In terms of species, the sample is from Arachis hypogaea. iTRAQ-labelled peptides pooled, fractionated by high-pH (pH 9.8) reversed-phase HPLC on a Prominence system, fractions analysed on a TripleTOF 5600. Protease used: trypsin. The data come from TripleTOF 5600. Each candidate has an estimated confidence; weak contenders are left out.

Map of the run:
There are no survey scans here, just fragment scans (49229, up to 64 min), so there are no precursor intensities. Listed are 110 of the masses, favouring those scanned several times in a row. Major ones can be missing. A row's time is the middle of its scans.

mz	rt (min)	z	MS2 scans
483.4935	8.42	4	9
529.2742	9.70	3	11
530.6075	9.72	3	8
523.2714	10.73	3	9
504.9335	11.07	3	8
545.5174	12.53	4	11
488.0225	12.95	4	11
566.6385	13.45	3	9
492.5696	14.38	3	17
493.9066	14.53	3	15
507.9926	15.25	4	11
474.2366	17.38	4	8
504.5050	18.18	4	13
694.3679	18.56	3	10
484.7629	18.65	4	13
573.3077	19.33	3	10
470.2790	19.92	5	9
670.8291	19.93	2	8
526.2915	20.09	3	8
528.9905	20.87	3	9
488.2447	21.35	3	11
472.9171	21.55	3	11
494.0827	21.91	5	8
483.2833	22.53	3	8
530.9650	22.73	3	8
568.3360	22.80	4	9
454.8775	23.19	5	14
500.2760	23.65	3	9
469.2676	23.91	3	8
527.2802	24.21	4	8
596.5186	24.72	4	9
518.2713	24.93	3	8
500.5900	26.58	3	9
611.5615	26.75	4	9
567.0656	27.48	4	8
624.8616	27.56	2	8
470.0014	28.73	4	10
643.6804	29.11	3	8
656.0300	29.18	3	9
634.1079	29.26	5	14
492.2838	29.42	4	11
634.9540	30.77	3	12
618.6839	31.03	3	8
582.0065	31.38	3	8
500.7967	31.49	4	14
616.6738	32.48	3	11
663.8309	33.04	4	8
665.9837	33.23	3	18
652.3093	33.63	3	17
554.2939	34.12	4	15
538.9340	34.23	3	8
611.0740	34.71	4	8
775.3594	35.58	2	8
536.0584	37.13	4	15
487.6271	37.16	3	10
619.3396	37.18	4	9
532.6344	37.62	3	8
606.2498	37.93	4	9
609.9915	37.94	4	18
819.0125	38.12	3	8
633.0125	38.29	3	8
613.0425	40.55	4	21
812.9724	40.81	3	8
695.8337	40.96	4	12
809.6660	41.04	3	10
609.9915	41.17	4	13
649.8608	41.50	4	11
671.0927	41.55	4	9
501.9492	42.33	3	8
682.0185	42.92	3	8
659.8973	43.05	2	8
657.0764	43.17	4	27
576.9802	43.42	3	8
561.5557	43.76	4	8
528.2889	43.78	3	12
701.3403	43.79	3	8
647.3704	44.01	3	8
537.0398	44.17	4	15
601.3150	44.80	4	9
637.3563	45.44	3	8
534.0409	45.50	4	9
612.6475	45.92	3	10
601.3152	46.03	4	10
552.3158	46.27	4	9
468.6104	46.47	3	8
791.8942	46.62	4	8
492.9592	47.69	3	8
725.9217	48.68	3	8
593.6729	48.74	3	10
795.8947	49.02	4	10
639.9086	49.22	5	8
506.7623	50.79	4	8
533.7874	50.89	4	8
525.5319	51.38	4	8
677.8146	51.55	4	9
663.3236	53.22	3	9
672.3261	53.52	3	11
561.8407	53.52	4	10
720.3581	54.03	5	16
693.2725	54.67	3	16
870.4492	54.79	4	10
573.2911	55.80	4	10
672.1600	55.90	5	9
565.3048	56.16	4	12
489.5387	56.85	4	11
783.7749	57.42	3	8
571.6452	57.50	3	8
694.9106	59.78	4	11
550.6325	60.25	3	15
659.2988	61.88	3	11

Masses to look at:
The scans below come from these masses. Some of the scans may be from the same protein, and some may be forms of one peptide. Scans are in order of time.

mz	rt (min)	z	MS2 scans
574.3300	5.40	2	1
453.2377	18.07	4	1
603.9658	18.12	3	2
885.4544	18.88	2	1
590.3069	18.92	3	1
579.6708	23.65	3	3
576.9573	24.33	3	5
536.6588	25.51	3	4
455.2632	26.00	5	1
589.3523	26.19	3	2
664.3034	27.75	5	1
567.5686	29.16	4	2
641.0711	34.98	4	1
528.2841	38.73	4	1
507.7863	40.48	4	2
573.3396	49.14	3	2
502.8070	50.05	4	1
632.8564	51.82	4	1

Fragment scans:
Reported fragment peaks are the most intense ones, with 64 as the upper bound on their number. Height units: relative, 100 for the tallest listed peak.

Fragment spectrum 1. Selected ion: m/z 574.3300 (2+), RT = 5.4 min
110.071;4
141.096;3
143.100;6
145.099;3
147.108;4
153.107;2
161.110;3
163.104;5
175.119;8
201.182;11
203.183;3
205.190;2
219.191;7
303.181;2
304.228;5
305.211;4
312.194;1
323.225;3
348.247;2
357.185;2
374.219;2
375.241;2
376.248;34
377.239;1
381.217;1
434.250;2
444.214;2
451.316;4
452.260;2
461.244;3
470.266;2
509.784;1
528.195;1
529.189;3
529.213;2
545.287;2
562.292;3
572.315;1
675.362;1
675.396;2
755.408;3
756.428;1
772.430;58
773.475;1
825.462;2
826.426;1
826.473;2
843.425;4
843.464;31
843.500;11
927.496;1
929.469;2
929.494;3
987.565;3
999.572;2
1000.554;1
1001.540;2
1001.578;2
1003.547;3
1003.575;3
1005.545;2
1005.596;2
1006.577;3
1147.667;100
Assigned peaks:
| m/z | ion |
|---|---|
| 175.119 | y1 |
| 303.181 | y2 |
| 305.211 | whole tag |
| 312.194 | int(PLT) |
| 348.247 | a1 |
| 357.185 | y3-NH3 |
| 374.219 | y3 |
| 376.248 | b1 |
| 444.214 | y4-NH3 |
| 461.244 | y4 |
| 470.266 | int(PLTSA) |
| 562.292 | y5 |
| 755.408 | y7-NH3 |
| 772.430 | y7 |
| 1147.667 | precursor |
Putative peptide: (itraq8)-APLTSAQR - very high

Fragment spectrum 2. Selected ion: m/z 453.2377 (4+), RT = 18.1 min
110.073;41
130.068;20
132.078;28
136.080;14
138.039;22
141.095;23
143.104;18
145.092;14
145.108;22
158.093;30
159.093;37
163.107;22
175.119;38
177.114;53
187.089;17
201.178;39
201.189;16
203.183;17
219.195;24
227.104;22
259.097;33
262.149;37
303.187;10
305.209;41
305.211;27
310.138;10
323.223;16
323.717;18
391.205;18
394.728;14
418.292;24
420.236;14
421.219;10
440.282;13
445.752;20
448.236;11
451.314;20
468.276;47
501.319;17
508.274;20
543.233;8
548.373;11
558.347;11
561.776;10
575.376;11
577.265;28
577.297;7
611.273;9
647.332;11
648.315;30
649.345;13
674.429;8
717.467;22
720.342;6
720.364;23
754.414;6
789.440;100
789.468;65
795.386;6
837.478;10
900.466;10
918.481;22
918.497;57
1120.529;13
Assigned peaks:
| m/z | ion |
|---|---|
| 158.093 | y1-NH3 |
| 159.093 | immonium W |
| 175.119 | y1 |
| 187.089 | y3-H2O++ |
| 262.149 | y2 |
| 305.211 | whole tag |
| 391.205 | y3 |
| 501.319 | b2-NH3 |
| 508.274 | b7++ |
| 558.347 | b3-NH3 |
| 575.376 | b3 |
| 577.265 | y4 |
| 648.315 | y5 |
| 674.429 | b4 |
| 789.440 | b5 |
| 795.386 | y6 |
| 900.466 | b6-H2O |
| 918.497 | b6 |
Putative peptide: (itraq8)-RGGVDEPFAWESR - very high

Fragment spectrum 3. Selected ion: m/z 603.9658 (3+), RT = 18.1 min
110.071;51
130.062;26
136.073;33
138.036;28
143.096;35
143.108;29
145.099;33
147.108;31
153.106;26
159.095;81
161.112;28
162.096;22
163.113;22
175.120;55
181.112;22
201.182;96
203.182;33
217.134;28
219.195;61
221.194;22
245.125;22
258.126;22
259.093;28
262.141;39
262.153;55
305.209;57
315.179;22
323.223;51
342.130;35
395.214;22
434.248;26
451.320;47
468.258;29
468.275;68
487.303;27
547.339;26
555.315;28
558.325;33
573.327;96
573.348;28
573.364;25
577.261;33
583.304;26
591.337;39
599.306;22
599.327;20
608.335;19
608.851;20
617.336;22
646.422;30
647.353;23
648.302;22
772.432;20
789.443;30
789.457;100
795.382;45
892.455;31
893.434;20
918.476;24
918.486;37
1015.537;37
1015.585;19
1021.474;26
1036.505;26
The same neutral mass as scan 2, in a different charge state and at about the same time. The peaks in common include that scan's b5, b6, y1, y2, y4, y5 and y6.
Assigned peaks:
| m/z | ion |
|---|---|
| 175.120 | y1 |
| 245.125 | y2-NH3 |
| 262.153 | y2 |
| 305.209 | whole tag |
| 342.130 | int(DEP) |
| 558.325 | b3-NH3 |
| 577.261 | y4 |
| 608.335 | b9-H2O++ |
| 617.336 | b9++ |
| 648.302 | y5 |
| 772.432 | b5-NH3 |
| 789.457 | b5 |
| 795.382 | y6 |
| 892.455 | y7 |
| 918.486 | b6 |
| 1015.537 | b7 |
| 1021.474 | y8 |
Putative peptide: (itraq8)-RGGVDEPFAWESR - very high

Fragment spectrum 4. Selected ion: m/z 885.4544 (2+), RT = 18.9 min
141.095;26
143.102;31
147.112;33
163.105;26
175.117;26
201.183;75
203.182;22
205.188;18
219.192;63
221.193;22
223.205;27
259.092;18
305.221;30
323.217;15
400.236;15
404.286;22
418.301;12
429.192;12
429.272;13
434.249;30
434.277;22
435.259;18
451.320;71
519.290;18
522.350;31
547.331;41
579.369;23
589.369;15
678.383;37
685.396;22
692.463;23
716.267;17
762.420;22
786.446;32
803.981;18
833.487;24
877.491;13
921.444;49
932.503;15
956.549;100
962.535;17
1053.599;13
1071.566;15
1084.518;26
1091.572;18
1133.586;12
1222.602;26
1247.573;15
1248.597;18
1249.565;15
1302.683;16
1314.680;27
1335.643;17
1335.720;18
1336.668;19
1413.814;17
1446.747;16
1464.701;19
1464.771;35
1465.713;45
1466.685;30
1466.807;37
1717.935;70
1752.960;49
Assigned peaks:
| m/z | ion |
|---|---|
| 434.249 | b1 |
| 434.277 | y1-NH3 |
| 435.259 | b1 isotope |
| 451.320 | y1 |
| 522.350 | y2 |
| 547.331 | b2 |
| 678.383 | b3 |
| 685.396 | y3 |
| 921.444 | b5 |
| 962.535 | y5 |
| 1084.518 | b6 |
| 1091.572 | y6 |
| 1222.602 | y7 |
| 1247.573 | b7 |
| 1248.597 | b7 isotope |
| 1335.720 | y8 |
Putative peptide: (itraq8)-EIMENYYAK(itraq8) isolated at M+1 - very high

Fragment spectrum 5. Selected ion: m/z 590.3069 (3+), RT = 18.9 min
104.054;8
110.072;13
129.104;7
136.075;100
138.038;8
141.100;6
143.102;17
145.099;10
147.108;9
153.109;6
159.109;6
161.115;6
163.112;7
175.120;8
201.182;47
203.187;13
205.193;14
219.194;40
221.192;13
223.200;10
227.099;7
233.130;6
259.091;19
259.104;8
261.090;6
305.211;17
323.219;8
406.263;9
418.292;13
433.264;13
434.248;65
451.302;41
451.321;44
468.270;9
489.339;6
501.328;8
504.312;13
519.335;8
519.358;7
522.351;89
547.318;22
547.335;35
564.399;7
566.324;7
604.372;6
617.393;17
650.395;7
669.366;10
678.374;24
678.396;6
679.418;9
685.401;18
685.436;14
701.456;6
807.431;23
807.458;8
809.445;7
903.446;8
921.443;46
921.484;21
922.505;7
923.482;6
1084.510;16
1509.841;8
Assigned peaks:
| m/z | ion |
|---|---|
| 104.054 | immonium M |
| 136.075 | immonium Y |
| 261.090 | int(ME) |
| 305.211 | whole tag |
| 406.263 | a1 |
| 434.248 | b1 |
| 451.321 | y1 |
| 519.335 | a2 |
| 522.351 | y2 |
| 547.335 | b2 |
| 650.395 | a3 |
| 678.374 | b3 |
| 685.436 | y3 |
| 807.431 | b4 |
| 903.446 | b5-H2O |
| 921.484 | b5 |
| 1084.510 | b6 |
Putative peptide: (itraq8)-EIMENYYAK(itraq8) - very high

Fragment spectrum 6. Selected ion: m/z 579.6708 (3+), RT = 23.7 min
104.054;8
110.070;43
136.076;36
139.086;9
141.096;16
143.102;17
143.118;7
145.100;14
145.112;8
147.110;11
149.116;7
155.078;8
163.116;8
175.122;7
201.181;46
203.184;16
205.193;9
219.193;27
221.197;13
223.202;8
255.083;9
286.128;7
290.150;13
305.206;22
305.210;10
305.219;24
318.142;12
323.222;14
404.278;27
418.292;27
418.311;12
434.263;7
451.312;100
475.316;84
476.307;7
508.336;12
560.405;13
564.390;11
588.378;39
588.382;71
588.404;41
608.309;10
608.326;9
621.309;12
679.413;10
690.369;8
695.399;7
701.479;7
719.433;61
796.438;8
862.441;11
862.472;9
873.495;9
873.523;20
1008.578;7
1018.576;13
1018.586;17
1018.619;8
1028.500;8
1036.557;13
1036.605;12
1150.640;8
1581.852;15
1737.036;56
Assigned peaks:
| m/z | ion |
|---|---|
| 104.054 | immonium M |
| 110.070 | immonium H |
| 136.076 | immonium Y |
| 155.078 | int(PG) |
| 305.210 | whole tag |
| 318.142 | int(PGY) |
| 418.292 | b1 |
| 451.312 | y1 |
| 475.316 | b2 |
| 560.405 | a3 |
| 588.378 | y2 |
| 588.404 | b3 |
| 701.479 | y3 |
| 719.433 | b4 |
| 873.523 | b6 |
| 1008.578 | a7 |
| 1018.576 | b7-H2O |
| 1018.586 | y6 |
| 1036.557 | b7 |
| 1737.036 | precursor |
Putative peptide: (itraq8)-IGIMPGYIHK(itraq8) - very high

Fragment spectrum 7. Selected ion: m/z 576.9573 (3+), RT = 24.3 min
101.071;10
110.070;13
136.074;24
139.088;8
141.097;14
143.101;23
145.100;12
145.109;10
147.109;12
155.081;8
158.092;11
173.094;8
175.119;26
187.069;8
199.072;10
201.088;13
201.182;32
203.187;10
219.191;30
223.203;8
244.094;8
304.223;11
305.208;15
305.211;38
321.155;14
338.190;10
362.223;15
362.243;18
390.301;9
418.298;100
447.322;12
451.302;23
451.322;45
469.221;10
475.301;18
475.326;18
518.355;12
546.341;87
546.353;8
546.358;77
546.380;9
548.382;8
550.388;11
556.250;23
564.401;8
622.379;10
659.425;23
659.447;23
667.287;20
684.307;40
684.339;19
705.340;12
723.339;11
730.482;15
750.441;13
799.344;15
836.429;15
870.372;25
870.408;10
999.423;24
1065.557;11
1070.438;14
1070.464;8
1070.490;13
Assigned peaks:
| m/z | ion |
|---|---|
| 101.071 | immonium Q |
| 136.074 | immonium Y |
| 158.092 | y1-NH3 |
| 175.119 | y1 |
| 305.211 | whole tag |
| 321.155 | y2-NH3 |
| 338.190 | y2 |
| 390.301 | a1 |
| 418.298 | b1 |
| 469.221 | y3 |
| 518.355 | a2 |
| 546.353 | b2 |
| 556.250 | y4 |
| 659.447 | b3 |
| 667.287 | y5-NH3 |
| 684.307 | y5 |
| 730.482 | b4 |
| 799.344 | y6 |
| 870.372 | y7 |
| 999.423 | y8 |
| 1070.464 | y9 |
Putative peptide: (itraq8)-LQIAEADQSMYR - very high

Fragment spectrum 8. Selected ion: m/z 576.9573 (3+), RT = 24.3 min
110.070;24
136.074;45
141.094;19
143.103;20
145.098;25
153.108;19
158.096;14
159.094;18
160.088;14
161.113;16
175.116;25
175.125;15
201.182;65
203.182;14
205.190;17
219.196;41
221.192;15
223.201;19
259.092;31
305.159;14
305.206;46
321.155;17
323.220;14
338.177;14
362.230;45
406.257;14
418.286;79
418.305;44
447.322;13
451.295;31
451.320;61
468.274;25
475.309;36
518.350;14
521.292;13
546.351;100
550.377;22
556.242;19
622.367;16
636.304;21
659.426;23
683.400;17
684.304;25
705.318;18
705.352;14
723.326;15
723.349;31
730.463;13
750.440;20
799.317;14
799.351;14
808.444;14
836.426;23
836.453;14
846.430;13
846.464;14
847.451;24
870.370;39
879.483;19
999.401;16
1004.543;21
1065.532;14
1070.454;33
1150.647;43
Same precursor as scan 7 and at about the same time. The peaks in common include that scan's b2, y1, y4, y5, y6, y7, y8 and y9.
Assigned peaks:
| m/z | ion |
|---|---|
| 136.074 | immonium Y |
| 158.096 | y1-NH3 |
| 175.116 | y1 |
| 305.206 | whole tag |
| 321.155 | y2-NH3 |
| 338.177 | y2 |
| 418.305 | b1 |
| 518.350 | a2 |
| 546.351 | b2 |
| 556.242 | y4 |
| 659.426 | b3 |
| 684.304 | y5 |
| 730.463 | b4 |
| 799.351 | y6 |
| 870.370 | y7 |
| 999.401 | y8 |
| 1070.454 | y9 |
Putative peptide: (itraq8)-LQIAEADQSMYR - very high

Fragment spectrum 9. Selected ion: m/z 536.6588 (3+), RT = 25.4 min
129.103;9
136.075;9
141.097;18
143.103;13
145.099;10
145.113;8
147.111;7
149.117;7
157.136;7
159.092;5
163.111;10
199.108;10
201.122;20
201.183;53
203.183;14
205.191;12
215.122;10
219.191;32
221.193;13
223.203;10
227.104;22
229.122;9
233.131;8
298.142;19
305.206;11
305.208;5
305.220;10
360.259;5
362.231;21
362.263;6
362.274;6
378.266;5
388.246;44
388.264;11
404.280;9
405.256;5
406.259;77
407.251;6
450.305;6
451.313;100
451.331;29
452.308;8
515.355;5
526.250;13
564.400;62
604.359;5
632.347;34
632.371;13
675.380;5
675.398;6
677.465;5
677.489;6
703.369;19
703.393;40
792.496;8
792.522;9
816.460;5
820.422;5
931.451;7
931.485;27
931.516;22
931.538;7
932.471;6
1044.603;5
Assigned peaks:
| m/z | ion |
|---|---|
| 199.108 | int(PE-CO) |
| 201.122 | int(ID-CO) |
| 227.104 | int(PE) |
| 229.122 | int(ID) |
| 298.142 | int(PEA) |
| 305.208 | whole tag |
| 378.266 | a1 |
| 388.246 | y4-NH3++ |
| 406.259 | b1 |
| 451.313 | y1 |
| 452.308 | y1 isotope |
| 526.250 | int(PEAID) |
| 564.400 | y2 |
| 604.359 | a3 |
| 632.347 | b3 |
| 675.398 | a4 |
| 677.489 | y3 |
| 703.393 | b4 |
| 792.522 | y4 |
| 816.460 | b5 |
| 931.516 | b6 |
| 1044.603 | b7 |
Putative peptide: (itraq8)-TPEAIDILK(itraq8) - very high

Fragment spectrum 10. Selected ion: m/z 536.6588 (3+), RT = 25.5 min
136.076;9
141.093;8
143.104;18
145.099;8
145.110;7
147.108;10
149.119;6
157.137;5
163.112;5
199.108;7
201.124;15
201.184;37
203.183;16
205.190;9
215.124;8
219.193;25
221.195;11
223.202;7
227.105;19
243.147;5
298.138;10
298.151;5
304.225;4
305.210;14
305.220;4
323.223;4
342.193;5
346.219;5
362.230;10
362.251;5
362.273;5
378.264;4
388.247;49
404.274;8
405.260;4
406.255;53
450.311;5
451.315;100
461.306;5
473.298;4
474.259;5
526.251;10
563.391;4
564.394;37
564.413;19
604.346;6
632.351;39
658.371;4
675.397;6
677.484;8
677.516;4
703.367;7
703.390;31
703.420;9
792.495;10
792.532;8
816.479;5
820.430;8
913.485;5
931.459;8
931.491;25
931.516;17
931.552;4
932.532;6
Same precursor as scan 9 and at about the same time. The peaks in common include that scan's b1, b3, b4, b6, y1, y2 and y3.
Assigned peaks:
| m/z | ion |
|---|---|
| 199.108 | int(PE-CO) |
| 227.105 | int(PE) |
| 298.138 | int(PEA) |
| 305.210 | whole tag |
| 378.264 | a1 |
| 388.247 | y4-NH3++ |
| 406.255 | b1 |
| 451.315 | y1 |
| 526.251 | int(PEAID) |
| 564.394 | y2 |
| 604.346 | a3 |
| 632.351 | b3 |
| 675.397 | a4 |
| 677.484 | y3 |
| 703.390 | b4 |
| 792.495 | y4 |
| 816.479 | b5 |
| 913.485 | b6-H2O |
| 931.516 | b6 |
| 932.532 | b6 isotope |
Putative peptide: (itraq8)-TPEAIDILK(itraq8) - very high

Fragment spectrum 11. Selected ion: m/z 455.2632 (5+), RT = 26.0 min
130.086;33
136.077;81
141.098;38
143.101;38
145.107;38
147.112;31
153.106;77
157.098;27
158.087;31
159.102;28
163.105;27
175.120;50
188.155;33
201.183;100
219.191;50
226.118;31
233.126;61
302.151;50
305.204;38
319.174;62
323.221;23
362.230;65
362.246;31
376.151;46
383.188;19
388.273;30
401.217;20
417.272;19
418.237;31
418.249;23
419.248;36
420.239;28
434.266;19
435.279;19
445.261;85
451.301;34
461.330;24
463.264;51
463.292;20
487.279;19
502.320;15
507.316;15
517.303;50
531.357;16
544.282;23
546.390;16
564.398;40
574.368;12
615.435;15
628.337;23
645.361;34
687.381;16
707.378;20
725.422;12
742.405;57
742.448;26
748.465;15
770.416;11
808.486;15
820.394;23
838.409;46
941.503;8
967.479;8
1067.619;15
Assigned peaks:
| m/z | ion |
|---|---|
| 136.077 | immonium Y |
| 158.087 | y1-NH3 |
| 175.120 | y1 |
| 302.151 | y3-NH3 |
| 305.204 | whole tag |
| 319.174 | y3 |
| 362.230 | b1 |
| 376.151 | int(PYD) |
| 401.217 | y4-NH3 |
| 418.237 | y4 |
| 435.279 | a2 |
| 445.261 | b2-H2O |
| 463.292 | b2 |
| 517.303 | y5 |
| 628.337 | y6-NH3 |
| 645.361 | y6 |
| 725.422 | y7-NH3 |
| 742.405 | y7 |
| 808.486 | int(DFLK(itraq8)) |
| 820.394 | b5-H2O |
| 838.409 | b5 |
| 967.479 | b6-H2O |
Putative peptide: (itraq8)-GTPYDFLK(itraq8)PQVVGSR - very high

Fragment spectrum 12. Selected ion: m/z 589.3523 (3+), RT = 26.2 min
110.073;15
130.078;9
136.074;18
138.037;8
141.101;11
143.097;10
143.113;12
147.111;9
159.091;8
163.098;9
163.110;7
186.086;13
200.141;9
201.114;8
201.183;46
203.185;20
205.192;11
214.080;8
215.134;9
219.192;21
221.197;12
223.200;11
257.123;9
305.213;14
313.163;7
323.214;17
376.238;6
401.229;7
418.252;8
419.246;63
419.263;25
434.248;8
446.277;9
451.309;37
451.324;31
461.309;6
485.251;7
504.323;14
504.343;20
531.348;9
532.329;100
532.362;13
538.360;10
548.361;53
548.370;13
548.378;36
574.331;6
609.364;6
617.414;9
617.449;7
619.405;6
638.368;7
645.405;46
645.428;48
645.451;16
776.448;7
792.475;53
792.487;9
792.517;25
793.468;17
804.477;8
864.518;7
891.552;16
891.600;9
Assigned peaks:
| m/z | ion |
|---|---|
| 257.123 | int(ANA) |
| 305.213 | whole tag |
| 419.263 | b1 |
| 451.324 | y1 |
| 504.343 | a2 |
| 531.348 | y2-NH3 |
| 532.329 | b2 |
| 548.370 | y2 |
| 609.364 | y9-NH3++ |
| 617.414 | a3 |
| 619.405 | y3 |
| 645.428 | b3 |
| 792.487 | b4 |
| 804.477 | y5 |
| 891.552 | b5 |
Putative peptide: (itraq8)-NLLFVANAAPK(itraq8) - very high

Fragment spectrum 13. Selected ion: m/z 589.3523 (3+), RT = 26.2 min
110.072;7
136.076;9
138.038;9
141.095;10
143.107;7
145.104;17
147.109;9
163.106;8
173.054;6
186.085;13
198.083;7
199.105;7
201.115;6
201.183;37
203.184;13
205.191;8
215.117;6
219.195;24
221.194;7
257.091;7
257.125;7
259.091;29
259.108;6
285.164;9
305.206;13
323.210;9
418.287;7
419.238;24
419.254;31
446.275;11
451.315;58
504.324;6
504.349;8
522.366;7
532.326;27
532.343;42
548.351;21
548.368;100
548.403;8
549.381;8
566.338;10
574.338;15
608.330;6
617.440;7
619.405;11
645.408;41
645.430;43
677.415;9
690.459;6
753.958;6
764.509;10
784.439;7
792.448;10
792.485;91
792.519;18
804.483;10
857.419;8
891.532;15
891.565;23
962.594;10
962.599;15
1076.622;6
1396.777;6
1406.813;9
The same precursor as scan 12 and at about the same time. Recurring here: scan 12's b1, b3, b4, b5, y1, y2, y3 and y5.
Assigned peaks:
| m/z | ion |
|---|---|
| 186.085 | int(AN) |
| 257.125 | int(ANA) |
| 305.206 | whole tag |
| 419.254 | b1 |
| 451.315 | y1 |
| 504.349 | a2 |
| 532.343 | b2 |
| 548.368 | y2 |
| 549.381 | y2 isotope |
| 617.440 | a3 |
| 619.405 | y3 |
| 645.430 | b3 |
| 690.459 | y4 |
| 792.485 | b4 |
| 804.483 | y5 |
| 891.565 | b5 |
| 962.599 | b6 |
| 1076.622 | b7 |
Putative peptide: (itraq8)-NLLFVANAAPK(itraq8) - very high

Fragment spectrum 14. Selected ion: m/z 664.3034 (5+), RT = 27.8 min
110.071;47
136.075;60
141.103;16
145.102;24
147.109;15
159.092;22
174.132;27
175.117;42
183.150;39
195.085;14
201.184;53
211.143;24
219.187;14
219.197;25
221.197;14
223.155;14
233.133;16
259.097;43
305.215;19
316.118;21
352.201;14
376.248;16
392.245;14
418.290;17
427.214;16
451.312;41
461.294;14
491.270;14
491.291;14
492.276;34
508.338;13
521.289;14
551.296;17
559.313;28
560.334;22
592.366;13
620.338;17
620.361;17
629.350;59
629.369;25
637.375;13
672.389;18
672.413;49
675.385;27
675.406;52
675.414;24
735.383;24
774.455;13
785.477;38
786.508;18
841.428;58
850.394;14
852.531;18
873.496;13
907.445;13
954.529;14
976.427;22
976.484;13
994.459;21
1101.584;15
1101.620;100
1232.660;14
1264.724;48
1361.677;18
Assigned peaks:
| m/z | ion |
|---|---|
| 110.071 | immonium H |
| 136.075 | immonium Y |
| 175.117 | y1 |
| 305.215 | whole tag |
| 316.118 | int(EAD) |
| 352.201 | int(THL) |
| 427.214 | int(DPTL) |
| 629.350 | y5 |
| 675.406 | b3 |
| 841.428 | y7 |
| 873.496 | b5 |
| 954.529 | y8 |
| 1101.620 | b7 |
| 1232.660 | b8 |
| 1361.677 | b9 |
Putative peptide: (itraq8)-RVDPTLDMEADQGDDYTHLPDHGIFR - high

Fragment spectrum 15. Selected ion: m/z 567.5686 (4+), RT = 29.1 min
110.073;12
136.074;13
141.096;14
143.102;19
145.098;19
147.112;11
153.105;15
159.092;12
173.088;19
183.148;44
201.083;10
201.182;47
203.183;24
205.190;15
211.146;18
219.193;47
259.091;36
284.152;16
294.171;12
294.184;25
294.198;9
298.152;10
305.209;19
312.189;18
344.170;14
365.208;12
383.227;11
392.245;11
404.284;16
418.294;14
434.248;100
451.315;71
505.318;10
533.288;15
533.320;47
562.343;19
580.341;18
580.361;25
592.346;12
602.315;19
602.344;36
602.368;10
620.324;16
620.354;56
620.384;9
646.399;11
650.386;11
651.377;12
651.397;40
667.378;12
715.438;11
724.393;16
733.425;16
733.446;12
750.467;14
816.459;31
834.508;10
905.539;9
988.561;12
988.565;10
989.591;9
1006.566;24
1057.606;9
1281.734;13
Assigned peaks:
| m/z | ion |
|---|---|
| 145.098 | int(TA-CO) |
| 173.088 | int(TA) |
| 183.148 | int(PL-CO) |
| 201.083 | int(AE) |
| 211.146 | int(PL) |
| 294.184 | int(TPL-H2O) |
| 305.209 | whole tag |
| 312.189 | int(TPL) |
| 383.227 | int(ATPL) |
| 434.248 | b1 |
| 451.315 | y1 |
| 505.318 | a2 |
| 533.320 | b2 |
| 562.343 | y2-H2O |
| 580.361 | y2 |
| 592.346 | a3 |
| 602.344 | b3-H2O |
| 620.354 | b3 |
| 651.397 | y3 |
| 715.438 | b4-H2O |
| 733.446 | b4 |
| 750.467 | y4 |
| 816.459 | b5-H2O |
| 834.508 | b5 |
| 905.539 | b6 |
| 988.561 | b7-H2O |
| 1006.566 | b7 |
Putative peptide: (itraq8)-EVSLTATPLTAEVAEK(itraq8) - very high

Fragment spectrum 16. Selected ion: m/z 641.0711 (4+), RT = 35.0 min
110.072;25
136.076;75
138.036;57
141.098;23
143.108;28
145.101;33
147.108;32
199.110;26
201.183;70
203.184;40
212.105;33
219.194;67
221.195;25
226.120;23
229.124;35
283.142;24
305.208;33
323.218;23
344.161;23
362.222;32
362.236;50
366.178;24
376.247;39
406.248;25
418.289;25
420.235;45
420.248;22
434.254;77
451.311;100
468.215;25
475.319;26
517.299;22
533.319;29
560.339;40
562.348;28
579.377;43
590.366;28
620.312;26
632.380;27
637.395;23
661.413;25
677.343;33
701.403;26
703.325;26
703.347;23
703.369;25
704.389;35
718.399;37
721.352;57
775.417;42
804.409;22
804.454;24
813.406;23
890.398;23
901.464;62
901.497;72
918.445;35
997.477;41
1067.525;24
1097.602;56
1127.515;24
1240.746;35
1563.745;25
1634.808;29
Assigned peaks:
| m/z | ion |
|---|---|
| 283.142 | int(QGP) |
| 305.208 | whole tag |
| 406.248 | a1 |
| 420.248 | y4++ |
| 434.254 | b1 |
| 451.311 | y1 |
| 562.348 | y2-NH3 |
| 579.377 | y2 |
| 620.312 | b3 |
| 703.347 | b4-H2O |
| 718.399 | y10++ |
| 721.352 | b4 |
| 997.477 | b6 |
Putative peptide: (itraq8)-EEGTFEELSNQGPLFQK(itraq8) - high

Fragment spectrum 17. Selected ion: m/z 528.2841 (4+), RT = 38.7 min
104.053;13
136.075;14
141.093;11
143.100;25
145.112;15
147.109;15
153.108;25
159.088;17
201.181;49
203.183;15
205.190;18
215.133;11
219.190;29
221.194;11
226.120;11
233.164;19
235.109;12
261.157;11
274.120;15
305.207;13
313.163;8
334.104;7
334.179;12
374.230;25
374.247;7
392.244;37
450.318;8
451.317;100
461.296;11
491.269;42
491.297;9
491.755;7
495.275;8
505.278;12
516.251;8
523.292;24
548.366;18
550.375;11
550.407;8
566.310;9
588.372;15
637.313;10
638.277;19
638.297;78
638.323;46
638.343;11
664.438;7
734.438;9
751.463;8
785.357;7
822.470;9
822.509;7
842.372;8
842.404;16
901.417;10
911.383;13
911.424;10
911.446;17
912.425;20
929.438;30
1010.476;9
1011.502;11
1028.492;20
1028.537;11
Assigned peaks:
| m/z | ion |
|---|---|
| 104.053 | immonium M |
| 334.179 | int(SVF) |
| 392.244 | b1 |
| 451.317 | y1 |
| 495.275 | a2 |
| 505.278 | b2-H2O |
| 523.292 | b2 |
| 550.375 | y2 |
| 638.323 | b3 |
| 664.438 | y3 |
| 734.438 | y4-NH3 |
| 751.463 | y4 |
| 785.357 | b4 |
| 822.509 | y5 |
| 842.404 | b5 |
| 911.424 | b6-H2O |
| 929.438 | b6 |
| 1010.476 | b7-H2O |
| 1028.492 | b7 |
Putative peptide: (itraq8)-SMDFGSVFLASNVK(itraq8) - very high

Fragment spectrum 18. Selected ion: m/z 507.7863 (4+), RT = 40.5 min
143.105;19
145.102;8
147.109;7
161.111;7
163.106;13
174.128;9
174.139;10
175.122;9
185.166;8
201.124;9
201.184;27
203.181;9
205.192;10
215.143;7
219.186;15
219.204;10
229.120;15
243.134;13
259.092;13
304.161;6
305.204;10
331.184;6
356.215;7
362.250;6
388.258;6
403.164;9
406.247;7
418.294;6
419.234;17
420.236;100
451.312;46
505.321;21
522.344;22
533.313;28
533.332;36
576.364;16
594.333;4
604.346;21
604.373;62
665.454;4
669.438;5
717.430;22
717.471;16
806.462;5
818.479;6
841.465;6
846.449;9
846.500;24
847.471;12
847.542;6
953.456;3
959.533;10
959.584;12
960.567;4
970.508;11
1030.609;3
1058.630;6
Assigned peaks:
| m/z | ion |
|---|---|
| 201.124 | int(VE-CO) |
| 229.120 | int(VE) |
| 243.134 | int(LE) |
| 356.215 | int(LEL) |
| 420.236 | b1 |
| 451.312 | y1 |
| 505.321 | a2 |
| 522.344 | y2 |
| 533.332 | b2 |
| 576.364 | a3 |
| 604.373 | b3 |
| 669.438 | y3 |
| 717.430 | b4 |
| 818.479 | a5 |
| 841.465 | y5 |
| 846.500 | b5 |
| 953.456 | y6-NH3 |
| 959.584 | b6 |
| 970.508 | y6 |
| 1058.630 | b7 |
Putative peptide: (itraq8)-DLALELVEN(deam)GFAK(itraq8) - moderate; else (itraq8)-DLALELVENGFAK(itraq8) isolated at M+1 - very low
A deamidated peptide is hard to tell from a heavier isotope of the unmodified one.

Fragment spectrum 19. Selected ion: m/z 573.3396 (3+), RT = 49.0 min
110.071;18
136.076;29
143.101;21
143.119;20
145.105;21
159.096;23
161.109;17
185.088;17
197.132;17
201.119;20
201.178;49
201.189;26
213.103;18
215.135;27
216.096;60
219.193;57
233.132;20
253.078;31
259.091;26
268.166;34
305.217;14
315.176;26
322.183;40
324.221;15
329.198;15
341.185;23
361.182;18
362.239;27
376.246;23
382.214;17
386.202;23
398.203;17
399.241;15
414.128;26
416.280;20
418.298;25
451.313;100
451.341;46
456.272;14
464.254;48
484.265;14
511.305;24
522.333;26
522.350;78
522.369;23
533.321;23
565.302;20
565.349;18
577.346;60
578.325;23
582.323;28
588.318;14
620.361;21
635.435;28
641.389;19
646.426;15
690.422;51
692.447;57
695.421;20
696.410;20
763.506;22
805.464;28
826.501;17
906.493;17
Assigned peaks:
| m/z | ion |
|---|---|
| 216.096 | b2 |
| 386.202 | b4 |
| 451.313 | y1 |
| 522.350 | y2 |
| 582.323 | b6-H2O |
| 635.435 | y3 |
| 692.447 | y4 |
| 763.506 | y5 |
| 826.501 | b8 |
Putative peptide: TNVALTLLEAGLAK(itraq8) - very high

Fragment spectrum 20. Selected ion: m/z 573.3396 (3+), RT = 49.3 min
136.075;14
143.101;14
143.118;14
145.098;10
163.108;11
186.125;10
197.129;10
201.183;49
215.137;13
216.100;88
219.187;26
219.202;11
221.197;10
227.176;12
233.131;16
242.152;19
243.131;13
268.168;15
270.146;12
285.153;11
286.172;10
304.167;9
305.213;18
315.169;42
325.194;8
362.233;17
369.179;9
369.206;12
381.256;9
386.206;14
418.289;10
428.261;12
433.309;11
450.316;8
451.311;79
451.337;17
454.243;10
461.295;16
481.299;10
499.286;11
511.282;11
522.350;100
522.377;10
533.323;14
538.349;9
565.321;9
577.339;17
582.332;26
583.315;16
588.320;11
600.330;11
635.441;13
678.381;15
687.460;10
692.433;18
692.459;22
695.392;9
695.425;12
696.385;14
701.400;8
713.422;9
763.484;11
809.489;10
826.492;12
Same precursor as scan 19 and at about the same time. Shared peaks include that scan's b2, b4, b8, y1, y2, y3 and y4.
Assigned peaks:
| m/z | ion |
|---|---|
| 197.129 | int(LT-H2O) |
| 215.137 | int(LT) |
| 216.100 | b2 |
| 227.176 | int(LL) |
| 242.152 | int(AGL) |
| 243.131 | int(LE) |
| 268.168 | int(ALT-H2O) |
| 285.153 | int(NVA) |
| 286.172 | int(ALT) |
| 305.213 | whole tag |
| 315.169 | b3 |
| 369.179 | b4-NH3 |
| 386.206 | b4 |
| 433.309 | y1-H2O |
| 451.311 | y1 |
| 499.286 | b5 |
| 522.350 | y2 |
| 582.332 | b6-H2O |
| 583.315 | b6-NH3 |
| 600.330 | b6 |
| 635.441 | y3 |
| 692.459 | y4 |
| 695.425 | b7-H2O |
| 696.385 | b7-NH3 |
| 713.422 | b7 |
| 763.484 | y5 |
| 809.489 | b8-NH3 |
| 826.492 | b8 |
Putative peptide: TNVALTLLEAGLAK(itraq8) - very high

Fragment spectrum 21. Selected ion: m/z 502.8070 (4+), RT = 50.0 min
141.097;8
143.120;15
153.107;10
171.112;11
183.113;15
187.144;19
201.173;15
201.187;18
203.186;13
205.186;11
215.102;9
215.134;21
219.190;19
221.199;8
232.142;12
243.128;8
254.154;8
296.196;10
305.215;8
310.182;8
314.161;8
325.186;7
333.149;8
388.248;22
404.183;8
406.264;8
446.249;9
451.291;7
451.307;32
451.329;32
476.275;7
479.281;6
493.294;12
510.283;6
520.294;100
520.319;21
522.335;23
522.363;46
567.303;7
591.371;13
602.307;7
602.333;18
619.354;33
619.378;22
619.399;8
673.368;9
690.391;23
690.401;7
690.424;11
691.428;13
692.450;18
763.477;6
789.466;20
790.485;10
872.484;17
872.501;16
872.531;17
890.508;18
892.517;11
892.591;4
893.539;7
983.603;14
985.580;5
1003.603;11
Assigned peaks:
| m/z | ion |
|---|---|
| 314.161 | int(LEA) |
| 406.264 | b1 |
| 451.307 | y1 |
| 520.294 | b2 |
| 522.363 | y2 |
| 591.371 | a3 |
| 602.333 | b3-NH3 |
| 619.378 | b3 |
| 673.368 | b4-NH3 |
| 690.401 | b4 |
| 692.450 | y4 |
| 763.477 | y5 |
| 789.466 | b5 |
| 872.501 | b6-H2O |
| 890.508 | b6 |
| 892.517 | y6 |
| 985.580 | b7-H2O |
| 1003.603 | b7 |
Putative peptide: (itraq8)-TNVAVTLLEAGLAK(itraq8) - very high

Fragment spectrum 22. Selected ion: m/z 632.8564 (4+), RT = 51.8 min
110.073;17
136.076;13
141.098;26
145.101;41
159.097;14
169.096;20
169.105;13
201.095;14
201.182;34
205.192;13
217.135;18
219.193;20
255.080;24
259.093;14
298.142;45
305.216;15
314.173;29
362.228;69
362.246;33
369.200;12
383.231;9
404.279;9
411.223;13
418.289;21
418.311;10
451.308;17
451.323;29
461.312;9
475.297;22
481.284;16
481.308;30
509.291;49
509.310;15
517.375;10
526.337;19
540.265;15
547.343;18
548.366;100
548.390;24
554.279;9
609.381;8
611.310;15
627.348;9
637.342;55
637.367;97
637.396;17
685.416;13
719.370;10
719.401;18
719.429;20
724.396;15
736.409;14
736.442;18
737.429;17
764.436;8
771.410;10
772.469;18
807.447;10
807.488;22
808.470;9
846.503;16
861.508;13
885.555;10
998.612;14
Assigned peaks:
| m/z | ion |
|---|---|
| 110.073 | immonium H |
| 298.142 | int(PAE) |
| 305.216 | whole tag |
| 314.173 | int(AEL) |
| 362.228 | b1 |
| 411.223 | int(PAEL) |
| 451.323 | y1 |
| 481.308 | a2 |
| 509.310 | b2 |
| 540.265 | int(PAELE) |
| 547.343 | y7-H2O++ |
| 548.366 | y2 |
| 609.381 | a3 |
| 611.310 | int(PAELEA) |
| 637.367 | b3 |
| 685.416 | y3 |
| 719.401 | b4-NH3 |
| 736.442 | b4 |
| 772.469 | y4 |
| 807.447 | b5 |
| 861.508 | y13++ |
| 885.555 | y5 |
| 998.612 | y6 |
Putative peptide: (itraq8)-GFQVAPAELEALLLSHPK(itraq8) - very high

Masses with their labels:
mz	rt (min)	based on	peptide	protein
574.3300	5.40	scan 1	(itraq8)-APLTSAQR	Ribonuclease (A0A444ZY78)
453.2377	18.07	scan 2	(itraq8)-RGGVDEPFAWESR	a variant or close relative of Ribonuclease (A0A444ZY78)
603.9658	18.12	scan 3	(itraq8)-RGGVDEPFAWESR	a variant or close relative of Ribonuclease (A0A444ZY78)
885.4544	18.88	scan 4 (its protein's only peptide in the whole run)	(itraq8)-EIMENYYAK(itraq8) isolated at M+1	Fe2OG dioxygenase domain-containing protein (A0A445CZE5) (rests on one peptide)
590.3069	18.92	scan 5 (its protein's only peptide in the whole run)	(itraq8)-EIMENYYAK(itraq8)	Fe2OG dioxygenase domain-containing protein (A0A445CZE5) (rests on one peptide)
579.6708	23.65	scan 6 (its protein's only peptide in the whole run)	(itraq8)-IGIMPGYIHK(itraq8)	Succinate--CoA ligase [ADP-forming] subunit alpha, mitochondrial (A0A444YYS4) (rests on one peptide)
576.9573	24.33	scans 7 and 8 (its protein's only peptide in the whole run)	(itraq8)-LQIAEADQSMYR	PB1 domain-containing protein (A0A444ZX26) (rests on one peptide)
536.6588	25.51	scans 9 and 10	(itraq8)-TPEAIDILK(itraq8)	ER membrane protein complex subunit 1 (A0A445B4I2)
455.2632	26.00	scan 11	(itraq8)-GTPYDFLK(itraq8)PQVVGSR	Aldose 1-epimerase (A0A444X861)
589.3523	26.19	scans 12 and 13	(itraq8)-NLLFVANAAPK(itraq8)	ER membrane protein complex subunit 1 (A0A445B4I2)
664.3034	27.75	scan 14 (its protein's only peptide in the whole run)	(itraq8)-RVDPTLDMEADQGDDYTHLPDHGIFR	BSD domain-containing protein (A0A444ZBT0) (rests on one peptide)
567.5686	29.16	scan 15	(itraq8)-EVSLTATPLTAEVAEK(itraq8)	Enoyl-CoA hydratase (A0A445AWI9)
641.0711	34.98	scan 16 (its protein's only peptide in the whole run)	(itraq8)-EEGTFEELSNQGPLFQK(itraq8)	ABC-type xenobiotic transporter (A0A445BCC1) (rests on one peptide)
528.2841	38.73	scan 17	(itraq8)-SMDFGSVFLASNVK(itraq8)	a variant or close relative of Ribonuclease (A0A444ZY78)
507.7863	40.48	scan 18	(itraq8)-DLALELVEN(deam)GFAK(itraq8) (uncertain)	Ribonuclease (A0A444ZY78)
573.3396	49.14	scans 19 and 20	TNVALTLLEAGLAK(itraq8)	a variant or close relative of Ribonuclease (A0A444ZY78)
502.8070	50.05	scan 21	(itraq8)-TNVAVTLLEAGLAK(itraq8)	Ribonuclease (A0A444ZY78)
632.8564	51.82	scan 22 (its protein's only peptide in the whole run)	(itraq8)-GFQVAPAELEALLLSHPK(itraq8)	Protein kinase domain-containing protein (A0A444ZBC2) (rests on one peptide)

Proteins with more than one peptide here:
- Scans 1, 2, 3, 17, 18, 19, 20 and 21: 6 peptides of Ribonuclease (Ahy_B03g063846, A0A444ZY78) or of its close relatives.
- Scans 9, 10, 12 and 13: 2 peptides of ER membrane protein complex subunit 1 (Ahy_A10g048168, A0A445B4I2). These scans cover residues 614-622 and 708-718 of its 981 residues.